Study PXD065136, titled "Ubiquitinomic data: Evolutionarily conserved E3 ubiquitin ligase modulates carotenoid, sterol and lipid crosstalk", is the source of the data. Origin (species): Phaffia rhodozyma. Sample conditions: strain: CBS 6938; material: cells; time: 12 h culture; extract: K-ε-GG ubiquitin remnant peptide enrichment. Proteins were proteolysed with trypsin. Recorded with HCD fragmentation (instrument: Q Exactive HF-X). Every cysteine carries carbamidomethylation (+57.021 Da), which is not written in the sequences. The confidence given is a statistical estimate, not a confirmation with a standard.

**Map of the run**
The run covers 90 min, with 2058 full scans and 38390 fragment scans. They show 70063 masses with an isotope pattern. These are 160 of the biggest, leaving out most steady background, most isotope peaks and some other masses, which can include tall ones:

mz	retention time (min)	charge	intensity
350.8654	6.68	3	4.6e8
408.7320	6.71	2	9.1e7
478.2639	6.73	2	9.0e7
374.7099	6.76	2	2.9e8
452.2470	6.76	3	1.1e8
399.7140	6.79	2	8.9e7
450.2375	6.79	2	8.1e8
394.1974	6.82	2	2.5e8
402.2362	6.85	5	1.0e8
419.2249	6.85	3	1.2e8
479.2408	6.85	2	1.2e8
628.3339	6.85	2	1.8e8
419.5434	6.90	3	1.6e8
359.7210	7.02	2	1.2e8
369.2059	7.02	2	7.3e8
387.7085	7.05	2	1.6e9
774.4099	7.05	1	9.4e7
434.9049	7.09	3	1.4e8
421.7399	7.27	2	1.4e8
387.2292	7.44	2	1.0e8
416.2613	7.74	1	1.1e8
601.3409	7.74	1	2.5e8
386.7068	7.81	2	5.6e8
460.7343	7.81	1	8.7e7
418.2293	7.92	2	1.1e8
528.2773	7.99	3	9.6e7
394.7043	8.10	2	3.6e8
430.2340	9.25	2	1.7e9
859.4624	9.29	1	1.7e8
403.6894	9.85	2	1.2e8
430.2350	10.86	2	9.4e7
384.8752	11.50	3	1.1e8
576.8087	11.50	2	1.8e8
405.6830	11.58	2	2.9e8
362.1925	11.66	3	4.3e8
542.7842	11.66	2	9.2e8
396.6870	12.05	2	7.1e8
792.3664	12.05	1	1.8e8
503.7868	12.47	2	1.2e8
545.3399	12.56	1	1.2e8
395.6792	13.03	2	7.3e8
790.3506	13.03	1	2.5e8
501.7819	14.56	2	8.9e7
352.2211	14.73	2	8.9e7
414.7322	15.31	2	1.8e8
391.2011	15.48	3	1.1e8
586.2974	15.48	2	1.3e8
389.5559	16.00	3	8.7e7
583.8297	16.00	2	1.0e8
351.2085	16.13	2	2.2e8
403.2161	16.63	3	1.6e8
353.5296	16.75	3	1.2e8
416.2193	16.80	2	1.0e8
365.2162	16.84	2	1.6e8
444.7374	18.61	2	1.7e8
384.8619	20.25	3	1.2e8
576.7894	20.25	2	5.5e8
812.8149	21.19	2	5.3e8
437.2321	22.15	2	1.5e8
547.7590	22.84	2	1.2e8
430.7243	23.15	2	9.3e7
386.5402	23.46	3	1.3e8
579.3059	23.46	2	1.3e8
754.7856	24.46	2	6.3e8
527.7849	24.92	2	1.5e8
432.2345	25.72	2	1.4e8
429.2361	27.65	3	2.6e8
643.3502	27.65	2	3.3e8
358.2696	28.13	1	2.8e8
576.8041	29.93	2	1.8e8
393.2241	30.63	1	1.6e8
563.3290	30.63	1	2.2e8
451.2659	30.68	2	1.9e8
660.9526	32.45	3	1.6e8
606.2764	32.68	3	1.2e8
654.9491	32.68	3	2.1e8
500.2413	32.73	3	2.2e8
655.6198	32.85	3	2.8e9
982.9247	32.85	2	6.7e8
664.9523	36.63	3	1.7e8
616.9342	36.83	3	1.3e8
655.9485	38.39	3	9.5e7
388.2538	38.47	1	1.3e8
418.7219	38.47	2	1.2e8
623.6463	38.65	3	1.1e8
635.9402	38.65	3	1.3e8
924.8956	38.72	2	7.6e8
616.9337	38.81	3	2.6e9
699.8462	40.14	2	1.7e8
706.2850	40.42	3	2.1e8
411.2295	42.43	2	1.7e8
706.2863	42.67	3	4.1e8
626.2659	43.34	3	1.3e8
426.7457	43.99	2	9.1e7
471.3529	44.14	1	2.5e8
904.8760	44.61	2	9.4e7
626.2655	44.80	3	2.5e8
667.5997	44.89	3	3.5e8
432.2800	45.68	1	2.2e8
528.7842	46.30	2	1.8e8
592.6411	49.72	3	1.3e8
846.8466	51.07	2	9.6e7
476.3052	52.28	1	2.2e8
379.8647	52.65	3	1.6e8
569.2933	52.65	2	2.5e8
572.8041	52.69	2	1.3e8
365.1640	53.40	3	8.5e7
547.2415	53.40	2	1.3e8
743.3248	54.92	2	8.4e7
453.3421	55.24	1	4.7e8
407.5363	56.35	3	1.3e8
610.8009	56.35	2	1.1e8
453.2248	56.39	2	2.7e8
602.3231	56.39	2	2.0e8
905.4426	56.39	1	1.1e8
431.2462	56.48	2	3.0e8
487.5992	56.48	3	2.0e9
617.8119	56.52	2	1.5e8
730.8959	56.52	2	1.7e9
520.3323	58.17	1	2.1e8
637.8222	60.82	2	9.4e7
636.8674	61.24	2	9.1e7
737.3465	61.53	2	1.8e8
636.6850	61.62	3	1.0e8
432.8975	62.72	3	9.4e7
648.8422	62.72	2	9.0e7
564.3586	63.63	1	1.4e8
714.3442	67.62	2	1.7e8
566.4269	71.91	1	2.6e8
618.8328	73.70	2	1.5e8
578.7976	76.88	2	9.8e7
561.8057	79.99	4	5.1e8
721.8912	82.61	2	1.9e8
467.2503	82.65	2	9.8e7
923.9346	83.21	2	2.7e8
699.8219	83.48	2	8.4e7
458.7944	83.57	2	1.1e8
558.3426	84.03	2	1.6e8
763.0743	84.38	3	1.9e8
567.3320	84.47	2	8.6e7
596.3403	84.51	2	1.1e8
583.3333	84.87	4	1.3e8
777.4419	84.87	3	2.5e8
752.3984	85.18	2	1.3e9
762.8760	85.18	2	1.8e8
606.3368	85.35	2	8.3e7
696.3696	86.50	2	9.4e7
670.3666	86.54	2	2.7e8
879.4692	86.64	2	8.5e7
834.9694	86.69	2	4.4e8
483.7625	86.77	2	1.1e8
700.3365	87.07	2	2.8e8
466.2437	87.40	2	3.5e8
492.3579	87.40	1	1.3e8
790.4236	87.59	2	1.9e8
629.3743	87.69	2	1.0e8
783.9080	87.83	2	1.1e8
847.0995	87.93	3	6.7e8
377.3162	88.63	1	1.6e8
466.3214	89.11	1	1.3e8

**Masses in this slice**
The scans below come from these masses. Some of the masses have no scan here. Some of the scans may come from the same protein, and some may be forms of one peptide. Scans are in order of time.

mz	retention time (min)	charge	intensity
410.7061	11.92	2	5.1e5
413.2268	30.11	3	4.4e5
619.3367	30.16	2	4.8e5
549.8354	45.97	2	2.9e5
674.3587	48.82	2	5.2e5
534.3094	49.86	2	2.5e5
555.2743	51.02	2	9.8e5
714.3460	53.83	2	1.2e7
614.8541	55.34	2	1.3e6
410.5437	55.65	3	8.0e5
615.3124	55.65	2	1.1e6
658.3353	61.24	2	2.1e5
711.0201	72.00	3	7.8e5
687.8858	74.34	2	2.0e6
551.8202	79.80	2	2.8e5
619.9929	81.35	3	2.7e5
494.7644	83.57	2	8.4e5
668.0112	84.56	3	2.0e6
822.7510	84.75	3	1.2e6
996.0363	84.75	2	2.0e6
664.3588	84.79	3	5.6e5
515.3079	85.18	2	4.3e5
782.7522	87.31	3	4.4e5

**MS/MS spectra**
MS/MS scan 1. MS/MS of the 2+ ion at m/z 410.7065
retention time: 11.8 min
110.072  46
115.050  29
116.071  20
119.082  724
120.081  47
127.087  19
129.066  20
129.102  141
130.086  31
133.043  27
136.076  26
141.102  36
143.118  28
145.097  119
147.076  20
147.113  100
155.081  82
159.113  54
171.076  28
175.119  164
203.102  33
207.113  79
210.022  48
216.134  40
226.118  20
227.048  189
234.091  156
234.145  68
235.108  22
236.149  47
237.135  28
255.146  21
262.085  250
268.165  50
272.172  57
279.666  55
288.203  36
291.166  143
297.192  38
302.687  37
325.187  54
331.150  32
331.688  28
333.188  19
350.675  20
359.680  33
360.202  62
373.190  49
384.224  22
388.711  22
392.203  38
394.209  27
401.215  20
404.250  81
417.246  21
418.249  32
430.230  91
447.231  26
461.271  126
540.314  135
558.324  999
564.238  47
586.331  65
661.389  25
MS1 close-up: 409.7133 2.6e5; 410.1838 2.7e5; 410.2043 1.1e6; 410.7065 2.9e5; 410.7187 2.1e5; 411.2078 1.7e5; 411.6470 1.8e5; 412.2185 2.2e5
Peptide matches:
1) TCPGLGSK isolated at M+1 [confident]
Labelled peaks:
mz,ion
147.113,y1 +K
234.145,y2 +S
291.166,y3 +G
404.250,y4 +L
461.271,y5 +G
558.324,y6 +P
279.666,y6^2
359.680,y7^2 +C
262.085,b2 +TC
129.102,y1-H2O
130.086,y1-NH3
216.134,y2-H2O
540.314,y6-H2O
350.675,y7-H2O^2
234.091,a2
127.087,int(PG-CO)
155.081,int(PG)
268.165,int(PGL)
325.187,int(PGLG)
133.043,immonium C(cam)

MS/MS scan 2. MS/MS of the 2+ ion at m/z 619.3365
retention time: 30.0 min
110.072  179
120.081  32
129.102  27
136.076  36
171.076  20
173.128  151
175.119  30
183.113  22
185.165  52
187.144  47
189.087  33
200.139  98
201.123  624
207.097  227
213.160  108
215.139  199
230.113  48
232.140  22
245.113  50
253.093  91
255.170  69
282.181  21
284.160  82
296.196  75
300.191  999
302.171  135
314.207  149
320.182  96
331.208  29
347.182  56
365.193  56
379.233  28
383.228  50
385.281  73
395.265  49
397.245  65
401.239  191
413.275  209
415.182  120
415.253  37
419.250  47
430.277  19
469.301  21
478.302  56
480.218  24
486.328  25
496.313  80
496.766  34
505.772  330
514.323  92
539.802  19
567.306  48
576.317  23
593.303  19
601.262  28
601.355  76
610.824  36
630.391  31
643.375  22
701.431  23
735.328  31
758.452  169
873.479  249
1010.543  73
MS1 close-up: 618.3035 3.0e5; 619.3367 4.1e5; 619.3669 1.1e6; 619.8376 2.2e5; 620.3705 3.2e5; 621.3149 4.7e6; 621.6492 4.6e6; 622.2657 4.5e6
Peptide matches:
1) NLHDGATVVVGR [confident]
Labelled peaks:
mz,ion
175.119,y1 +R
232.140,y2 +G
331.208,y3 +V
430.277,y4 +V
630.391,y6 +TV
701.431,y7 +A
758.452,y8 +G
873.479,y9 +D
1010.543,y10 +H
505.772,y10^2
365.193,b3 +NLH
480.218,b4 +D
496.766,y10-H2O^2
347.182,b3-H2O
200.139,a2
610.824,precursor-NH3^2
230.113,int(GAT)
282.181,int(TVV-H2O)
300.191,int(TVV)
110.072,immonium H

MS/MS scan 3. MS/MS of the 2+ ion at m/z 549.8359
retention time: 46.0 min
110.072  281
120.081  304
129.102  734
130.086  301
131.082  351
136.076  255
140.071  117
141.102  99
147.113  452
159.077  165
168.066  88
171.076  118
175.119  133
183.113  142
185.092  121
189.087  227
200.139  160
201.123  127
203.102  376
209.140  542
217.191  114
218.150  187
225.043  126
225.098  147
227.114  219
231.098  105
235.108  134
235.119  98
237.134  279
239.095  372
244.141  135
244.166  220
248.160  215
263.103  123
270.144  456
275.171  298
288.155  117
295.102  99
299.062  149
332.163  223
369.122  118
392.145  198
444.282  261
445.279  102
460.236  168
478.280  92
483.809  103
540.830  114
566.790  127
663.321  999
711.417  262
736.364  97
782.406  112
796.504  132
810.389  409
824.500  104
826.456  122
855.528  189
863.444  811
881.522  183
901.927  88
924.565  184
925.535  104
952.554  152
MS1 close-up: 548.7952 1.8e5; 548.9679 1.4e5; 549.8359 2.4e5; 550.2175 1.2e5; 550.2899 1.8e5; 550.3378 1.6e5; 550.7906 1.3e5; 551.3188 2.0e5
Peptide matches:
1) SRPSLLGIGAK [confident]
Labelled peaks:
mz,ion
147.113,y1 +K
218.150,y2 +A
275.171,y3 +G
445.279,y5 +GI
855.528,y9
244.141,b2 +SR
711.417,b7
824.500,b8 +I
881.522,b9 +G
952.554,b10 +A
129.102,y1-H2O
130.086,y1-NH3
200.139,y2-H2O
201.123,y2-NH3
227.114,b2-NH3
796.504,a8
924.565,a10
540.830,precursor-H2O^2

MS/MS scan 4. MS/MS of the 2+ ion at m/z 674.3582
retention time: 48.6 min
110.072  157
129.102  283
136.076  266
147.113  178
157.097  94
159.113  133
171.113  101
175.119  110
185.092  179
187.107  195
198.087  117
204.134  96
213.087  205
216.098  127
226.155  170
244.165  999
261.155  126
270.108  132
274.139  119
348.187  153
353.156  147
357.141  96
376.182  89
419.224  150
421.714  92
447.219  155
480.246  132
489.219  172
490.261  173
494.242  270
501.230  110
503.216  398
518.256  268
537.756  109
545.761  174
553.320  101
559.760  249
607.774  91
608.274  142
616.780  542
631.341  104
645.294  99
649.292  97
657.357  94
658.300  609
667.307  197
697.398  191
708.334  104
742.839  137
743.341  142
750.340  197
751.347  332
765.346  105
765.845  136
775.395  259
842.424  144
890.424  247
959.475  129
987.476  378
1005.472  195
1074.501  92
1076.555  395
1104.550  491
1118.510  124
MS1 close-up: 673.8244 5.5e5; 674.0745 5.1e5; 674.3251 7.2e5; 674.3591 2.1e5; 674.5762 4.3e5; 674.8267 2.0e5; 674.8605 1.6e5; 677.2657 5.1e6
Peptide matches:
1) TRPGMVEAYVPK [likely]
Labelled peaks:
mz,ion
147.113,y1 +K
244.165,y2 +P
842.424,b8
421.714,b8^2
1005.472,b9 +Y
1104.550,b10 +V
129.102,y1-H2O
226.155,y2-H2O
987.476,b9-H2O
494.242,b9-H2O^2
1076.555,a10
136.076,immonium Y

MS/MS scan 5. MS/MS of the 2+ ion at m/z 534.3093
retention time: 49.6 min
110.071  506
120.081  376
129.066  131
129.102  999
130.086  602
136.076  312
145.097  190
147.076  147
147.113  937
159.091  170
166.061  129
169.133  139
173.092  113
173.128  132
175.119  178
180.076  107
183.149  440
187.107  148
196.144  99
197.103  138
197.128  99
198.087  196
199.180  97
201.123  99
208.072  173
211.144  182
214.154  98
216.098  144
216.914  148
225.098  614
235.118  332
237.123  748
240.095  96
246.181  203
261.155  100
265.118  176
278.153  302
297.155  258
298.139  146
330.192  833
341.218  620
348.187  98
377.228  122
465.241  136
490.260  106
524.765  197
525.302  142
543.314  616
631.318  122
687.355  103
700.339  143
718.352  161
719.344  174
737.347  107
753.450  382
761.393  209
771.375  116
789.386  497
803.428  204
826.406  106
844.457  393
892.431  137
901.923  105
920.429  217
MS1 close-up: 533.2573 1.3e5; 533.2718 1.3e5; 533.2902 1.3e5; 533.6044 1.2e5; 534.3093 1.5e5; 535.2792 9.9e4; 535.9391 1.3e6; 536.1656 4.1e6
Peptide matches:
1) QSVPIPEAVK [confident]
Labelled peaks:
mz,ion
147.113,y1 +K
246.181,y2 +V
543.314,y5 +PEA
753.450,y7 +PI
377.228,y7^2
216.098,b2 +QS
525.302,b5 +VPI
129.102,y1-H2O
130.086,y1-NH3
198.087,b2-H2O
297.155,b3-H2O
298.139,b3-NH3

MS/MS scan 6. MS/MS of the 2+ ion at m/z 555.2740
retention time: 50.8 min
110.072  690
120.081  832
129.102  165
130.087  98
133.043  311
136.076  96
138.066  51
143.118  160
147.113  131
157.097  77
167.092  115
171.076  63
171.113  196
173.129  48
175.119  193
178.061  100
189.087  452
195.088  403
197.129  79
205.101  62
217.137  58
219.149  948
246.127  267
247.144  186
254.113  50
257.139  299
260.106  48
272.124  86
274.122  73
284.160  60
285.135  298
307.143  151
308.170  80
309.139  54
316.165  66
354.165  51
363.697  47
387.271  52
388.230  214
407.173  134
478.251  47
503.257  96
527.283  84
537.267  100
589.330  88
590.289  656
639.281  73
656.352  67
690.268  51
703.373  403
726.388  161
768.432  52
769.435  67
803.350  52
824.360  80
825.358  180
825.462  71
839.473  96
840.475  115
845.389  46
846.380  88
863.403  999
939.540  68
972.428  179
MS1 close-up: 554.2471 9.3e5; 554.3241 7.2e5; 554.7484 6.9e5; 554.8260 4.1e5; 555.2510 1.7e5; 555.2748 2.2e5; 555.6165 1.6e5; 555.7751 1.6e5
Peptide matches:
1) FVCLSDNVR [confident]
Labelled peaks:
mz,ion
175.119,y1 +R
388.230,y3 +NV
503.257,y4 +D
590.289,y5 +S
703.373,y6 +L
863.403,y7 +C
247.144,b2 +FV
407.173,b3 +C
845.389,y7-H2O
846.380,y7-NH3
219.149,a2
246.127,int(CL-CO)
260.106,int(VC)
274.122,int(CL)
120.081,immonium F
133.043,immonium C(cam)

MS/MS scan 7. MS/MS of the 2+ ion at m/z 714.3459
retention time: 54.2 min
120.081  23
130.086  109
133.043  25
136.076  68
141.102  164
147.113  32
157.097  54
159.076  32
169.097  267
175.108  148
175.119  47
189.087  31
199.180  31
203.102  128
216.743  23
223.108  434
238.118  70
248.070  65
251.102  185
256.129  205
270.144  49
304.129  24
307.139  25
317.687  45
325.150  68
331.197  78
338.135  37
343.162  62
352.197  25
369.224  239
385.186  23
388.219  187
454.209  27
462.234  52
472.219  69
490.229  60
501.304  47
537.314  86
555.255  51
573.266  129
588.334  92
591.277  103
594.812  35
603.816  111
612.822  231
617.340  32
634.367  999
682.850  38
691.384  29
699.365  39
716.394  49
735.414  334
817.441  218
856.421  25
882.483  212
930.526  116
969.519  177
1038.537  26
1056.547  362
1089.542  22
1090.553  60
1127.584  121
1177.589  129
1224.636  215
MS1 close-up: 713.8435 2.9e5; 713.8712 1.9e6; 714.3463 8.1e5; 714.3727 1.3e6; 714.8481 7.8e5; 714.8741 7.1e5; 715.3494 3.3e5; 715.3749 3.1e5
Peptide matches:
1) SYSCLTQSLGPSK [confident]
Labelled peaks:
mz,ion
147.113,y1 +K
331.197,y3 +PS
388.219,y4 +G
501.304,y5 +L
588.334,y6 +S
716.394,y7 +Q
817.441,y8 +T
930.526,y9 +L
1090.553,y10 +C
1177.589,y11 +S
251.102,b2 +SY
338.135,b3 +S
130.086,y1-NH3
699.365,y7-NH3
223.108,a2
133.043,immonium C(cam)
136.076,immonium Y
Probably co-isolated: TTPASSFTPPAPPR, charge 2, m/z 713.87; its peaks: y1 175.119, b2 203.102, y3 369.224, y5 537.314, y6 634.367, y7 735.414, y8 882.483, y9 969.519, y10 1056.547, y11 1127.584, y12 1224.636

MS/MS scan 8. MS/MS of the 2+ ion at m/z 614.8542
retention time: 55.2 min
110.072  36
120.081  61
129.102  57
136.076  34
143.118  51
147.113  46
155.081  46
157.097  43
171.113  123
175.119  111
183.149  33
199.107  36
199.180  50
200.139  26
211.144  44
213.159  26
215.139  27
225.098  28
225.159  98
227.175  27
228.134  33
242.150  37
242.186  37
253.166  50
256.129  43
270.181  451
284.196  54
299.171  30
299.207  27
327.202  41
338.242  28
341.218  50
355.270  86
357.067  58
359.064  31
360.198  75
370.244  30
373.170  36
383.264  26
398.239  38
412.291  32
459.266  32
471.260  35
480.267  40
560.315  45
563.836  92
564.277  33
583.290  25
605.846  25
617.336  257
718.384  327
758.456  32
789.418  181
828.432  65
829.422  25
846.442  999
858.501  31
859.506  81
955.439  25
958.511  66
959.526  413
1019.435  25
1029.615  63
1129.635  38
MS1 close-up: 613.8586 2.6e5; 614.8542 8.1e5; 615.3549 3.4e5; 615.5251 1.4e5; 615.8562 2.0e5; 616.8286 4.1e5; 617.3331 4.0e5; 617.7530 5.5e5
Peptide matches:
1) VGILGATGTVGQR [confident]
Labelled peaks:
mz,ion
175.119,y1 +R
360.198,y3 +GQ
459.266,y4 +V
560.315,y5 +T
617.336,y6 +G
718.384,y7 +T
789.418,y8 +A
846.442,y9 +G
959.526,y10 +L
480.267,y10^2
1129.635,y12 +GI
157.097,b2 +VG
270.181,b3 +I
383.264,b4 +L
828.432,y9-H2O
829.422,y9-NH3
471.260,y10-H2O^2
129.102,a2
242.186,a3
355.270,a4
605.846,precursor-H2O^2
143.118,int(GI-CO)
171.113,int(GI)
199.180,int(IL-CO)
227.175,int(IL)
242.150,int(LGA)
284.196,int(GIL)
341.218,int(GILG)

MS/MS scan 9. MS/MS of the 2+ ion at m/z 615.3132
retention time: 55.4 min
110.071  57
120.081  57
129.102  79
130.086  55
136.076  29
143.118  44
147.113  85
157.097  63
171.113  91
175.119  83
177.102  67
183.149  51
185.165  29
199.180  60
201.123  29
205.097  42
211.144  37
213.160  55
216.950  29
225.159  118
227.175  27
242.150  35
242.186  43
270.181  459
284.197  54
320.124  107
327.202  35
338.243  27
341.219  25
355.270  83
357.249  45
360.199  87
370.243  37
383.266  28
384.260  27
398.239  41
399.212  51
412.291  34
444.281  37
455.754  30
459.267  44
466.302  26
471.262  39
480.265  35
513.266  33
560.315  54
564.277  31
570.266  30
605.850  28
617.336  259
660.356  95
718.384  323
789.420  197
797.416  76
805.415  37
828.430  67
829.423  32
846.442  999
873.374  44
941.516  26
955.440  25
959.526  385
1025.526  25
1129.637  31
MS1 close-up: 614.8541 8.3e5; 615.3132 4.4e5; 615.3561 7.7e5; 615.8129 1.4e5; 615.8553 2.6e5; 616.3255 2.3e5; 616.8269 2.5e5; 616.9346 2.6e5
Peptide matches:
1) GFDLHSESPLK [confident]
Labelled peaks:
mz,ion
147.113,y1 +K
357.249,y3 +PL
444.281,y4 +S
660.356,y6 +SE
797.416,y7 +H
399.212,y7^2
455.754,y8^2 +L
1025.526,y9 +D
513.266,y9^2
205.097,b2 +GF
320.124,b3 +D
570.266,b5 +LH
873.374,b8 +SES
129.102,y1-H2O
130.086,y1-NH3
242.186,y2-H2O
177.102,a2
110.071,immonium H
120.081,immonium F
Probably co-isolated: VGILGATGTVGQR, charge 2, m/z 614.85; its peaks: b2 157.097, y1 175.119, b3 270.181, y3 360.199, b4 383.266, y4 459.267, y5 560.315, y6 617.336, y7 718.384, y8 789.420, y9 846.442, y10 959.526, y12 1129.637

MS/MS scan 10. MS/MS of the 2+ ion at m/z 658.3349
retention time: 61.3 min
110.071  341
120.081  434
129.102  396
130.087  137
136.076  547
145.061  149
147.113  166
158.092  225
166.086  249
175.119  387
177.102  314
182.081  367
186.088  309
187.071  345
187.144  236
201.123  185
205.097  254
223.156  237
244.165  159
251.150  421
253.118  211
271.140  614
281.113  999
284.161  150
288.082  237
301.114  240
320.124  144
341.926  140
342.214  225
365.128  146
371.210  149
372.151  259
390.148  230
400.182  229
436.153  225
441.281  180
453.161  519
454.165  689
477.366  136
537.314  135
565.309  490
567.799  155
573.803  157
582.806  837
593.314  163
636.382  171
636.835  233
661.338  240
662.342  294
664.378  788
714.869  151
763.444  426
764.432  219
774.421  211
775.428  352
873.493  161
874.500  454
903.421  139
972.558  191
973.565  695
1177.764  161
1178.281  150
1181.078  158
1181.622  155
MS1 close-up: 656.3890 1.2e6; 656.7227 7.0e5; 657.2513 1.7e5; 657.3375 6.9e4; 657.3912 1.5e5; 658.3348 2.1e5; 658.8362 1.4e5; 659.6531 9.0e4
Peptide matches:
1) HLSNIVVGENAY [confident]
Labelled peaks:
mz,ion
182.081,y1 +Y
253.118,y2 +A
251.150,b2 +HL
565.309,b5 +SNI
664.378,b6 +V
763.444,b7 +V
567.799,b11^2
223.156,a2
537.314,a5
636.382,a6
301.114,int(GEN)
372.151,int(GENA)
400.182,int(VGEN)
110.071,immonium H
136.076,immonium Y

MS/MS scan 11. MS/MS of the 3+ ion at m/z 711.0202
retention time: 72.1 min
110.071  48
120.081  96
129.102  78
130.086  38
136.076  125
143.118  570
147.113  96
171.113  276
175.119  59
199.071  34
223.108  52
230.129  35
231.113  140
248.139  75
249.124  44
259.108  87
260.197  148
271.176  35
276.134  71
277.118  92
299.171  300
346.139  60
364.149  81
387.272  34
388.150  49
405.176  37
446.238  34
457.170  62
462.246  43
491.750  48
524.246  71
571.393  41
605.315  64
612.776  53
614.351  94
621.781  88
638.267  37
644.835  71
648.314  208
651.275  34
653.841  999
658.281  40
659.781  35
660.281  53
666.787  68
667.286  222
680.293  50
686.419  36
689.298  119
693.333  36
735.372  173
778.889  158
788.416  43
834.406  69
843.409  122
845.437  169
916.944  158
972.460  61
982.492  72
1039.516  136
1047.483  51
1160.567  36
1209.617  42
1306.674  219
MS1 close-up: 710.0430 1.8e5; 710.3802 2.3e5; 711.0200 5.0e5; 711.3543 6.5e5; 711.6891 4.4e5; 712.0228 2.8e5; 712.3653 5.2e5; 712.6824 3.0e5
Peptide matches:
1) GIQFESYPGLGHGSSPQELK [confident]
Labelled peaks:
mz,ion
147.113,y1 +K
260.197,y2 +L
614.351,y5 +PQE
788.416,y7 +SS
845.437,y8 +G
982.492,y9 +H
491.750,y9^2
1039.516,y10 +G
1209.617,y12 +GL
605.315,y12^2
1306.674,y13 +P
653.841,y13^2
735.372,y14^2 +Y
778.889,y15^2 +S
843.409,y16^2 +E
916.944,y17^2 +F
171.113,b2 +GI
299.171,b3 +Q
446.238,b4 +F
129.102,y1-H2O
130.086,y1-NH3
644.835,y13-H2O^2
834.406,y16-H2O^2
972.460,y18-NH3^2
143.118,a2
271.176,a3
248.139,int(QF-CO)
249.124,int(FE-CO)
259.108,int(FE-H2O)
276.134,int(QF)
277.118,int(FE)
346.139,int(FES-H2O)
364.149,int(FES)
405.176,int(QFE)
462.246,int(PGLGH)
110.071,immonium H
120.081,immonium F
136.076,immonium Y

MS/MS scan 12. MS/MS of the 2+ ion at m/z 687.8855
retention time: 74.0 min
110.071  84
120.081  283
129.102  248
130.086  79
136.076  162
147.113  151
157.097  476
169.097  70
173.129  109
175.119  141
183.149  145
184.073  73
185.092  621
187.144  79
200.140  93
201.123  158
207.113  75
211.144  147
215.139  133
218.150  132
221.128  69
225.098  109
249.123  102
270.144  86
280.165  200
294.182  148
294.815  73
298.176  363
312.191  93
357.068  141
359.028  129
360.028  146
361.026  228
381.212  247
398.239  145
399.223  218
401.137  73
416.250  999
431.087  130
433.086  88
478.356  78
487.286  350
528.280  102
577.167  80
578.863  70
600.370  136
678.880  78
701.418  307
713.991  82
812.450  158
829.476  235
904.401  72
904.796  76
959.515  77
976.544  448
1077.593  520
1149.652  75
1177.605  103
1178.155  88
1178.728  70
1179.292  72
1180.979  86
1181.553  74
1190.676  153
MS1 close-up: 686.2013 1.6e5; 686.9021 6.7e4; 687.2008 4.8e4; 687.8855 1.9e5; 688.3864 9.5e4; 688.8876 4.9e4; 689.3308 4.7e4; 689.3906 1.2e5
Peptide matches:
1) SPLTFQTLAPTAK [confident]
Labelled peaks:
mz,ion
147.113,y1 +K
218.150,y2 +A
416.250,y4 +PT
487.286,y5 +A
600.370,y6 +L
701.418,y7 +T
829.476,y8 +Q
976.544,y9 +F
1077.593,y10 +T
1190.676,y11 +L
185.092,b2 +SP
298.176,b3 +L
399.223,b4 +T
959.515,b9
129.102,y1-H2O
130.086,y1-NH3
200.140,y2-H2O
201.123,y2-NH3
398.239,y4-H2O
812.450,y8-NH3
280.165,b3-H2O
381.212,b4-H2O
528.280,b5-H2O
157.097,a2
678.880,precursor-H2O^2
169.097,int(AP)
183.149,int(PL-CO)
187.144,int(LT-CO)
211.144,int(PL)
215.139,int(LT)
221.128,int(TF-CO)
249.123,int(TF)
270.144,int(APT)
294.182,int(PLT-H2O)
312.191,int(PLT)
120.081,immonium F

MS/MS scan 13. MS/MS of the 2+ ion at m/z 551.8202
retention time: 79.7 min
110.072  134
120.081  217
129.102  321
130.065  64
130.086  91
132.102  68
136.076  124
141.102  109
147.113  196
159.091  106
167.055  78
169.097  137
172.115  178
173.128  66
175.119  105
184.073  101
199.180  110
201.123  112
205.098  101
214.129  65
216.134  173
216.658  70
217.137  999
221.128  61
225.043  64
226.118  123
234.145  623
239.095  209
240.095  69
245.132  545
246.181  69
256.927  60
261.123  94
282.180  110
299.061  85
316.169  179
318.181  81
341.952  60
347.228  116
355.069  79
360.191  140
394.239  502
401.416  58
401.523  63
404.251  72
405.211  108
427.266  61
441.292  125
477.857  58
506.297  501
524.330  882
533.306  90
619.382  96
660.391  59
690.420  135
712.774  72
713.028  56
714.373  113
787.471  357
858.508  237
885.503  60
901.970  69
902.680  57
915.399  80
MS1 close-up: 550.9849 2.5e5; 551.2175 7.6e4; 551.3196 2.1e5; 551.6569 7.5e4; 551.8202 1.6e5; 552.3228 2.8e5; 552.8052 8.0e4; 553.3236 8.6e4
Peptide matches:
1) MLAPALPYVK [confident]
Labelled peaks:
mz,ion
147.113,y1 +K
246.181,y2 +V
506.297,y4 +PY
619.382,y5 +L
690.420,y6 +A
787.471,y7 +P
394.239,y7^2
858.508,y8 +A
245.132,b2 +ML
316.169,b3 +A
129.102,y1-H2O
130.086,y1-NH3
217.137,a2
282.180,int(LAP)
360.191,int(PYV)
136.076,immonium Y

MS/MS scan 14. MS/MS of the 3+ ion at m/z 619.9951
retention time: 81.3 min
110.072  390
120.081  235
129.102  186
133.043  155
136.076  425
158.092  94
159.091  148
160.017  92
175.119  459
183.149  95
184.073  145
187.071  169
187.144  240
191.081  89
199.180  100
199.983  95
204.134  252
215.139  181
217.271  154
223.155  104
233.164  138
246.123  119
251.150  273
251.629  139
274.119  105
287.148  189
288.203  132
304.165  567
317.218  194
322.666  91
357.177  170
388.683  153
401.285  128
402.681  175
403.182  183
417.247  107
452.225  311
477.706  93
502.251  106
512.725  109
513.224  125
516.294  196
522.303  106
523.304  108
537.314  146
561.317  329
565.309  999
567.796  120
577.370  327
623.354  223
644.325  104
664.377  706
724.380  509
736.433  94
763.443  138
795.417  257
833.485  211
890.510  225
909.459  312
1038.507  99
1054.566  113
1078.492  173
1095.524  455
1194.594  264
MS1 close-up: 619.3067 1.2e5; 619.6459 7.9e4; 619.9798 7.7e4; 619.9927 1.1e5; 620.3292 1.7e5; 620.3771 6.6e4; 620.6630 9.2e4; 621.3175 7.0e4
Compared with scan 10, the neutral mass is about 542.31 Da heavier. The peaks in common include that scan's b2, b5, b6, b7 and b11^2. Shifted by that mass: scan 10's y1 to 724.380 (y5 here), y2 to 795.417 (y6 here).
Peptide matches:
1) HLSNIVVGENAYCLIR [confident]
Labelled peaks:
mz,ion
175.119,y1 +R
288.203,y2 +I
401.285,y3 +L
561.317,y4 +C
724.380,y5 +Y
795.417,y6 +A
909.459,y7 +N
1038.507,y8 +E
1095.524,y9 +G
1194.594,y10 +V
251.150,b2 +HL
452.225,b4 +SN
565.309,b5 +I
664.377,b6 +V
763.443,b7 +V
567.796,b11^2
158.092,y1-NH3
1078.492,y9-NH3
223.155,a2
537.314,a5
187.071,int(GE)
274.119,int(CL)
110.072,immonium H
133.043,immonium C(cam)
136.076,immonium Y

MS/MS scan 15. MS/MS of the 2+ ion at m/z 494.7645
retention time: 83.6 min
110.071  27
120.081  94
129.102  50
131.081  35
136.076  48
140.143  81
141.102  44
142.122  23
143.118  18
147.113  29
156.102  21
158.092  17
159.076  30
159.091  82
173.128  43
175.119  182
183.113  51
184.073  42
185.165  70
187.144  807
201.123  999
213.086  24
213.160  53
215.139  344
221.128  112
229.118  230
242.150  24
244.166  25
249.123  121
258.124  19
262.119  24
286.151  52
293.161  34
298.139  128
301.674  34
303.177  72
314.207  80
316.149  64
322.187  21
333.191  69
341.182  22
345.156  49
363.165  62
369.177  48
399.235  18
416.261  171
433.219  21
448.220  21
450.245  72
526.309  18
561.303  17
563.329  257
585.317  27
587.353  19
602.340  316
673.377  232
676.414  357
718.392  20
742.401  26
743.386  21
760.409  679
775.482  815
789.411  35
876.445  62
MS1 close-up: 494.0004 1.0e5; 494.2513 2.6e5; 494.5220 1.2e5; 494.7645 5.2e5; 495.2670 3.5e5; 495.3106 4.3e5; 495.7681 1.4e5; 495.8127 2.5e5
Peptide matches:
1) DLSAWLQR [confident]
Labelled peaks:
mz,ion
175.119,y1 +R
303.177,y2 +Q
416.261,y3 +L
602.340,y4 +W
301.674,y4^2
673.377,y5 +A
760.409,y6 +S
229.118,b2 +DL
316.149,b3 +S
158.092,y1-NH3
286.151,y2-NH3
399.235,y3-NH3
585.317,y4-NH3
293.161,y4-NH3^2
742.401,y6-H2O
743.386,y6-NH3
298.139,b3-H2O
369.177,b4-H2O
201.123,a2
131.081,int(SA-CO)
159.076,int(SA)
242.150,int(LQ)
258.124,int(AW)
345.156,int(SAW)
159.091,immonium W
Probably co-isolated: TIVLIQFR, charge 2, m/z 495.31; its peaks: b2 215.139, b3 314.207, y2 322.187, y3 450.245, y4 563.329, y5 676.414, y6 775.482

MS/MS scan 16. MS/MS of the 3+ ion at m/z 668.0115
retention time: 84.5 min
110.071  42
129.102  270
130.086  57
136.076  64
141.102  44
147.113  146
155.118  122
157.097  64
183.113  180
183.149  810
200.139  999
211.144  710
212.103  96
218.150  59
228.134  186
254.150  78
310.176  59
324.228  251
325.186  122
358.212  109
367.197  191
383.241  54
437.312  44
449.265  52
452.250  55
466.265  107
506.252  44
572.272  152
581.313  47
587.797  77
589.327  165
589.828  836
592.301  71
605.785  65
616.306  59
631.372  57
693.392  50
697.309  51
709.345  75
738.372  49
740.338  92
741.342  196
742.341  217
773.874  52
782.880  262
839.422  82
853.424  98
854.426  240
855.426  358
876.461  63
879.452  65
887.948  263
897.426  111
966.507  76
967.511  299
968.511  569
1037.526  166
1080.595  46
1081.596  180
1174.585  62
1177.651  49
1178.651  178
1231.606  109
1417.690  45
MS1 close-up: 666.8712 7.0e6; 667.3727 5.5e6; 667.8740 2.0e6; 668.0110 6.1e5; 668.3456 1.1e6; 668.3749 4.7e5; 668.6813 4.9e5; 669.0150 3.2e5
Peptide matches:
1) NLPIFWGHGTADQVVGYK [confident]
Labelled peaks:
mz,ion
147.113,y1 +K
310.176,y2 +Y
367.197,y3 +G
466.265,y4 +V
693.392,y6 +QV
879.452,y8 +AD
1037.526,y10 +GT
1174.585,y11 +H
587.797,y11^2
1231.606,y12 +G
616.306,y12^2
1417.690,y13 +W
709.345,y13^2
782.880,y14^2 +F
839.422,y15^2 +I
887.948,y16^2 +P
592.301,y16^3
228.134,b2 +NL
325.186,b3 +P
129.102,y1-H2O
130.086,y1-NH3
773.874,y14-H2O^2
200.139,a2
324.228,int(LPI)
358.212,int(PIF)
738.372,int(PIFWGH)
110.071,immonium H
136.076,immonium Y
Probably co-isolated: GVPLLICQSFAK, charge 2, m/z 666.87; its peaks: b2 157.097, y2 218.150, b3 254.150, y4 452.250, y6 740.338, y7 853.424, y8 966.507

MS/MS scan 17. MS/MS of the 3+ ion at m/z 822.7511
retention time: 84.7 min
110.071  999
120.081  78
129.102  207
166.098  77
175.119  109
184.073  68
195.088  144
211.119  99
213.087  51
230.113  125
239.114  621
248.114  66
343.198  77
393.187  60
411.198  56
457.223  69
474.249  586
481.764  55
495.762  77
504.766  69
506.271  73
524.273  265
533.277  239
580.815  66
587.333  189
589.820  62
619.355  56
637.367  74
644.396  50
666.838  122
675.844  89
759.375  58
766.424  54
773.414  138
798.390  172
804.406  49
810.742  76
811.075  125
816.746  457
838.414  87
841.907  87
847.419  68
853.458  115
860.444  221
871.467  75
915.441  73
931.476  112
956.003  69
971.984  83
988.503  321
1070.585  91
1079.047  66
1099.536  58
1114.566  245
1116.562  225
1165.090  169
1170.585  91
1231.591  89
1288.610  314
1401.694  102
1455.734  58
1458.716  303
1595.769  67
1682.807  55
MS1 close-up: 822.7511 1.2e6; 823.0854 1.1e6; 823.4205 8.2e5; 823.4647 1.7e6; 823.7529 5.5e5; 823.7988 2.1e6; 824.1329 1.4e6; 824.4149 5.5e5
Peptide matches:
1) HTATIIFSHGLGDQGASWLPMAR [confident]
Labelled peaks:
mz,ion
175.119,y1 +R
474.249,y4 +PMA
587.333,y5 +L
773.414,y6 +W
860.444,y7 +S
931.476,y8 +A
988.503,y9 +G
1116.562,y10 +Q
1231.591,y11 +D
1288.610,y12 +G
1401.694,y13 +L
1458.716,y14 +G
1595.769,y15 +H
798.390,y15^2
1682.807,y16 +S
841.907,y16^2
915.441,y17^2 +F
971.984,y18^2 +I
1079.047,y20^2 +TI
1114.566,y21^2 +A
1165.090,y22^2 +T
239.114,b2 +HT
411.198,b4 +AT
637.367,b6 +II
871.467,b8 +FS
504.766,b9^2 +H
533.277,b10^2 +G
589.820,b11^2 +L
675.844,b13^2 +GD
847.419,b17^2
457.223,y4-NH3
1099.536,y10-NH3
393.187,b4-H2O
506.271,b5-H2O
619.355,b6-H2O
766.424,b7-H2O
853.458,b8-H2O
495.762,b9-H2O^2
580.815,b11-H2O^2
666.838,b13-H2O^2
759.375,b15-H2O^2
838.414,b17-H2O^2
211.119,a2
816.746,precursor-H2O^3
195.088,int(HG)
110.071,immonium H
120.081,immonium F

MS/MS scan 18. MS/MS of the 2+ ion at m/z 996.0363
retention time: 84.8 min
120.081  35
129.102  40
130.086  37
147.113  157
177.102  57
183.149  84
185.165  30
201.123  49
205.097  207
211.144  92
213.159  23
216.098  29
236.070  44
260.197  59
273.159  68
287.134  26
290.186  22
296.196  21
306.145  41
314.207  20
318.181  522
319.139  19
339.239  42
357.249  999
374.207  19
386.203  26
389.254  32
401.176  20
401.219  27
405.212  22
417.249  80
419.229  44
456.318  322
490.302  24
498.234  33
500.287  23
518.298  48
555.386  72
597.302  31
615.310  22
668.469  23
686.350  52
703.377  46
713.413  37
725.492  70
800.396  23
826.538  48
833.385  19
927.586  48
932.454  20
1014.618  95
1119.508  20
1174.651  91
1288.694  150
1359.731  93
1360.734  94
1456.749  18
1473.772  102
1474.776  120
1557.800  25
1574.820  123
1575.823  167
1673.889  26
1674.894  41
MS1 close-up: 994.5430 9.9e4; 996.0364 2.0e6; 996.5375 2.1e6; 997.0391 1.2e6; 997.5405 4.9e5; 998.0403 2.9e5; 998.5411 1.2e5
Peptide matches:
1) GFIVTNANCSTTGLVVPLK [confident]
Labelled peaks:
mz,ion
147.113,y1 +K
260.197,y2 +L
357.249,y3 +P
456.318,y4 +V
555.386,y5 +V
668.469,y6 +L
725.492,y7 +G
826.538,y8 +T
927.586,y9 +T
1014.618,y10 +S
1174.651,y11 +C
1288.694,y12 +N
1359.731,y13 +A
1473.772,y14 +N
1574.820,y15 +T
1673.889,y16 +V
205.097,b2 +GF
318.181,b3 +I
417.249,b4 +V
518.298,b5 +T
703.377,b7 +NA
129.102,y1-H2O
130.086,y1-NH3
339.239,y3-H2O
1456.749,y14-NH3
1557.800,y15-NH3
500.287,b5-H2O
615.310,b6-NH3
686.350,b7-NH3
800.396,b8-NH3
177.102,a2
290.186,a3
389.254,a4
490.302,a5
183.149,int(PL-CO)
185.165,int(IV-CO)
201.123,int(VT)
211.144,int(PL)
213.159,int(IV)
216.098,int(TN)
287.134,int(TNA)
296.196,int(VVP)
314.207,int(IVT)
386.203,int(VTNA)
401.176,int(TNAN)
120.081,immonium F
1360.734,y13+i
1474.776,y14+i
1575.823,y15+i
1674.894,y16+i

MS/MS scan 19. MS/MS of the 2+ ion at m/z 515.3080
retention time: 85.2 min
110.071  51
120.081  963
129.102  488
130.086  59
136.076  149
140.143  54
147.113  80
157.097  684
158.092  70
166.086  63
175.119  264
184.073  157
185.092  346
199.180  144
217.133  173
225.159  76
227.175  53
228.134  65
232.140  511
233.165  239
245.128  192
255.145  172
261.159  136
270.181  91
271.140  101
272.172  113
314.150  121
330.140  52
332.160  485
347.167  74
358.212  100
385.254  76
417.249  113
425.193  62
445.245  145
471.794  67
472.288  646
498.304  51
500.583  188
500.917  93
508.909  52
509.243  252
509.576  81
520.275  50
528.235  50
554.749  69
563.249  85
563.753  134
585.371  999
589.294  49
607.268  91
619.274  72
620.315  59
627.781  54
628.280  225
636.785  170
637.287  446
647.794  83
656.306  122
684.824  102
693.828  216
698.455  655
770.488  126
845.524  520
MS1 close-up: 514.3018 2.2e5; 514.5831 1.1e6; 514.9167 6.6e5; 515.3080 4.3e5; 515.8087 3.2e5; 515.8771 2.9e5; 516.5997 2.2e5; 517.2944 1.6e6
Peptide matches:
1) SPFLISLPR [confident]
Labelled peaks:
mz,ion
175.119,y1 +R
272.172,y2 +P
385.254,y3 +L
472.288,y4 +S
585.371,y5 +I
698.455,y6 +L
845.524,y7 +F
471.794,y8^2 +P
185.092,b2 +SP
332.160,b3 +F
445.245,b4 +L
158.092,y1-NH3
255.145,y2-NH3
228.134,y4-NH3^2
314.150,b3-H2O
157.097,a2
417.249,a4
199.180,int(LI-CO)
217.133,int(PF-CO)
227.175,int(LI)
233.165,int(FL-CO)
245.128,int(PF)
261.159,int(FL)
358.212,int(PFL)
120.081,immonium F

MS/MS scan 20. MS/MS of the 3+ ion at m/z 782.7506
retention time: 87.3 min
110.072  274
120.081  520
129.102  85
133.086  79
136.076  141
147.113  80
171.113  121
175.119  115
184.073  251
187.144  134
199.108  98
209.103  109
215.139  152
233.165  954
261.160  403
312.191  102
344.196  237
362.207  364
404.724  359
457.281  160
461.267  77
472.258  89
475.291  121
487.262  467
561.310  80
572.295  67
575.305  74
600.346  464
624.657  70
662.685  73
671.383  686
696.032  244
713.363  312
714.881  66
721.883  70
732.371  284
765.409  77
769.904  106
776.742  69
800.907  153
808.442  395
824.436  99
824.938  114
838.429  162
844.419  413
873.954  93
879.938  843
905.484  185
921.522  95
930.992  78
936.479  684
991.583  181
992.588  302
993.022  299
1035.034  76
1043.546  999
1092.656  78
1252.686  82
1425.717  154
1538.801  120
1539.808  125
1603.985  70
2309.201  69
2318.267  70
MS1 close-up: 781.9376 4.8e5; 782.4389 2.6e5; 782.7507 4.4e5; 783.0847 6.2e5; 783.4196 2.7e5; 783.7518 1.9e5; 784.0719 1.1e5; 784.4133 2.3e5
Peptide matches:
1) FITLLASHPFFEIHALGASPR + a sodium ion in place of a proton (+21.982 Da) (site open) [probable]
Labelled peaks:
mz,ion
175.119,y1 +R
487.262,y5
600.346,y6 +L
671.383,y7 +A
808.442,y8 +H
404.724,y8^2
921.522,y9 +I
461.267,y9^2
732.371,y13^2
800.907,y14^2 +H
844.419,y15^2 +S
879.938,y16^2 +A
936.479,y17^2 +L
993.022,y18^2 +L
1043.546,y19^2 +T
696.032,y19^3
261.160,b2 +FI
362.207,b3 +T
475.291,b4 +L
1425.717,b12
713.363,b12^2
1538.801,b13 +I
769.904,b13^2
838.429,b14^2 +H
873.954,b15^2 +A
1035.034,y19-NH3^2
344.196,b3-H2O
457.281,b4-H2O
233.165,a2
776.742,precursor-H2O^3
171.113,int(LG)
187.144,int(IT-CO)
209.103,int(HA)
215.139,int(IT)
110.072,immonium H
120.081,immonium F
1539.808,b13+i

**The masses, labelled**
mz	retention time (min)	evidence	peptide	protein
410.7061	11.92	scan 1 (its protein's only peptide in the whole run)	TCPGLGSK isolated at M+1	Beta-1,6-N-acetylglucosaminyltransferase, contains WSC domain (A0A0F7SHT6) (rests on one peptide)
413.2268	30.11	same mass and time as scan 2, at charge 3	NLHDGATVVVGR	Aspartate-semialdehyde dehydrogenase (A0A0F7SNT6)
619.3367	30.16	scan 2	NLHDGATVVVGR	Aspartate-semialdehyde dehydrogenase (A0A0F7SNT6)
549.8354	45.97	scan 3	SRPSLLGIGAK	G-patch domain (A0A0F7SWM4)
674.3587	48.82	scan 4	TRPGMVEAYVPK (uncertain)	G-patch domain (A0A0F7SWM4), if the peptide is right
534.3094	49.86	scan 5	QSVPIPEAVK	Aspartate-semialdehyde dehydrogenase (A0A0F7SNT6)
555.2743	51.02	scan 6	FVCLSDNVR	Aspartate-semialdehyde dehydrogenase (A0A0F7SNT6)
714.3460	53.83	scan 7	SYSCLTQSLGPSK	Aspartate-semialdehyde dehydrogenase (A0A0F7SNT6)
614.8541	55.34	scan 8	VGILGATGTVGQR	Aspartate-semialdehyde dehydrogenase (A0A0F7SNT6)
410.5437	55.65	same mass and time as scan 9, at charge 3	GFDLHSESPLK	Aspartate-semialdehyde dehydrogenase (A0A0F7SNT6)
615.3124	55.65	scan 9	GFDLHSESPLK	Aspartate-semialdehyde dehydrogenase (A0A0F7SNT6)
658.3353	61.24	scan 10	HLSNIVVGENAY	DNA-directed RNA polymerases I, II, and III subunit RPABC3 (A0A0F7SRW4)
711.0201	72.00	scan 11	GIQFESYPGLGHGSSPQELK	Acyl-protein thioesterase 1 (A0A0F7SFF5)
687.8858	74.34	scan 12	SPLTFQTLAPTAK	Acyl-protein thioesterase 1 (A0A0F7SFF5)
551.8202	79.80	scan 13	MLAPALPYVK	Acyl-protein thioesterase 1 (A0A0F7SFF5)
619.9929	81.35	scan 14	HLSNIVVGENAYCLIR	DNA-directed RNA polymerases I, II, and III subunit RPABC3 (A0A0F7SRW4)
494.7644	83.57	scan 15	DLSAWLQR	Acyl-protein thioesterase 1 (A0A0F7SFF5)
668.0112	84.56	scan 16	NLPIFWGHGTADQVVGYK	Acyl-protein thioesterase 1 (A0A0F7SFF5)
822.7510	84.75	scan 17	HTATIIFSHGLGDQGASWLPMAR	Acyl-protein thioesterase 1 (A0A0F7SFF5)
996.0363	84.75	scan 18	GFIVTNANCSTTGLVVPLK	Aspartate-semialdehyde dehydrogenase (A0A0F7SNT6)
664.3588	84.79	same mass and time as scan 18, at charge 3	GFIVTNANCSTTGLVVPLK	Aspartate-semialdehyde dehydrogenase (A0A0F7SNT6)
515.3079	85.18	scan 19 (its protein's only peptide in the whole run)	SPFLISLPR	Histone deacetylation protein Rxt3 (A0A0F7SKZ5) (rests on one peptide)
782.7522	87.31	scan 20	FITLLASHPFFEIHALGASPR, carrying a sodium ion in place of a proton (+21.982 Da) at an undetermined site	Aspartate-semialdehyde dehydrogenase (A0A0F7SNT6)

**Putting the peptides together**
- Scans 2, 5, 6, 7, 8, 9, 18 and 20: 8 peptides of Aspartate-semialdehyde dehydrogenase (A0A0F7SNT6, Phaffia rhodozyma). These scans cover residues 10-43, 57-66, 150-168, 233-243, 282-294, 319-330 and 341-349 of its 372 residues.
- Scans 10 and 14: 2 peptides of DNA-directed RNA polymerases I, II, and III subunit RPABC3 (A0A0F7SRW4, Phaffia rhodozyma). These scans cover residues 141-156 of its 157 residues.
- Scans 11, 12, 13, 15, 16 and 17: 6 peptides of Acyl-protein thioesterase 1 (A0A0F7SFF5, Phaffia rhodozyma). These scans cover residues 2-47, 170-187 and 212-239 of its 244 residues.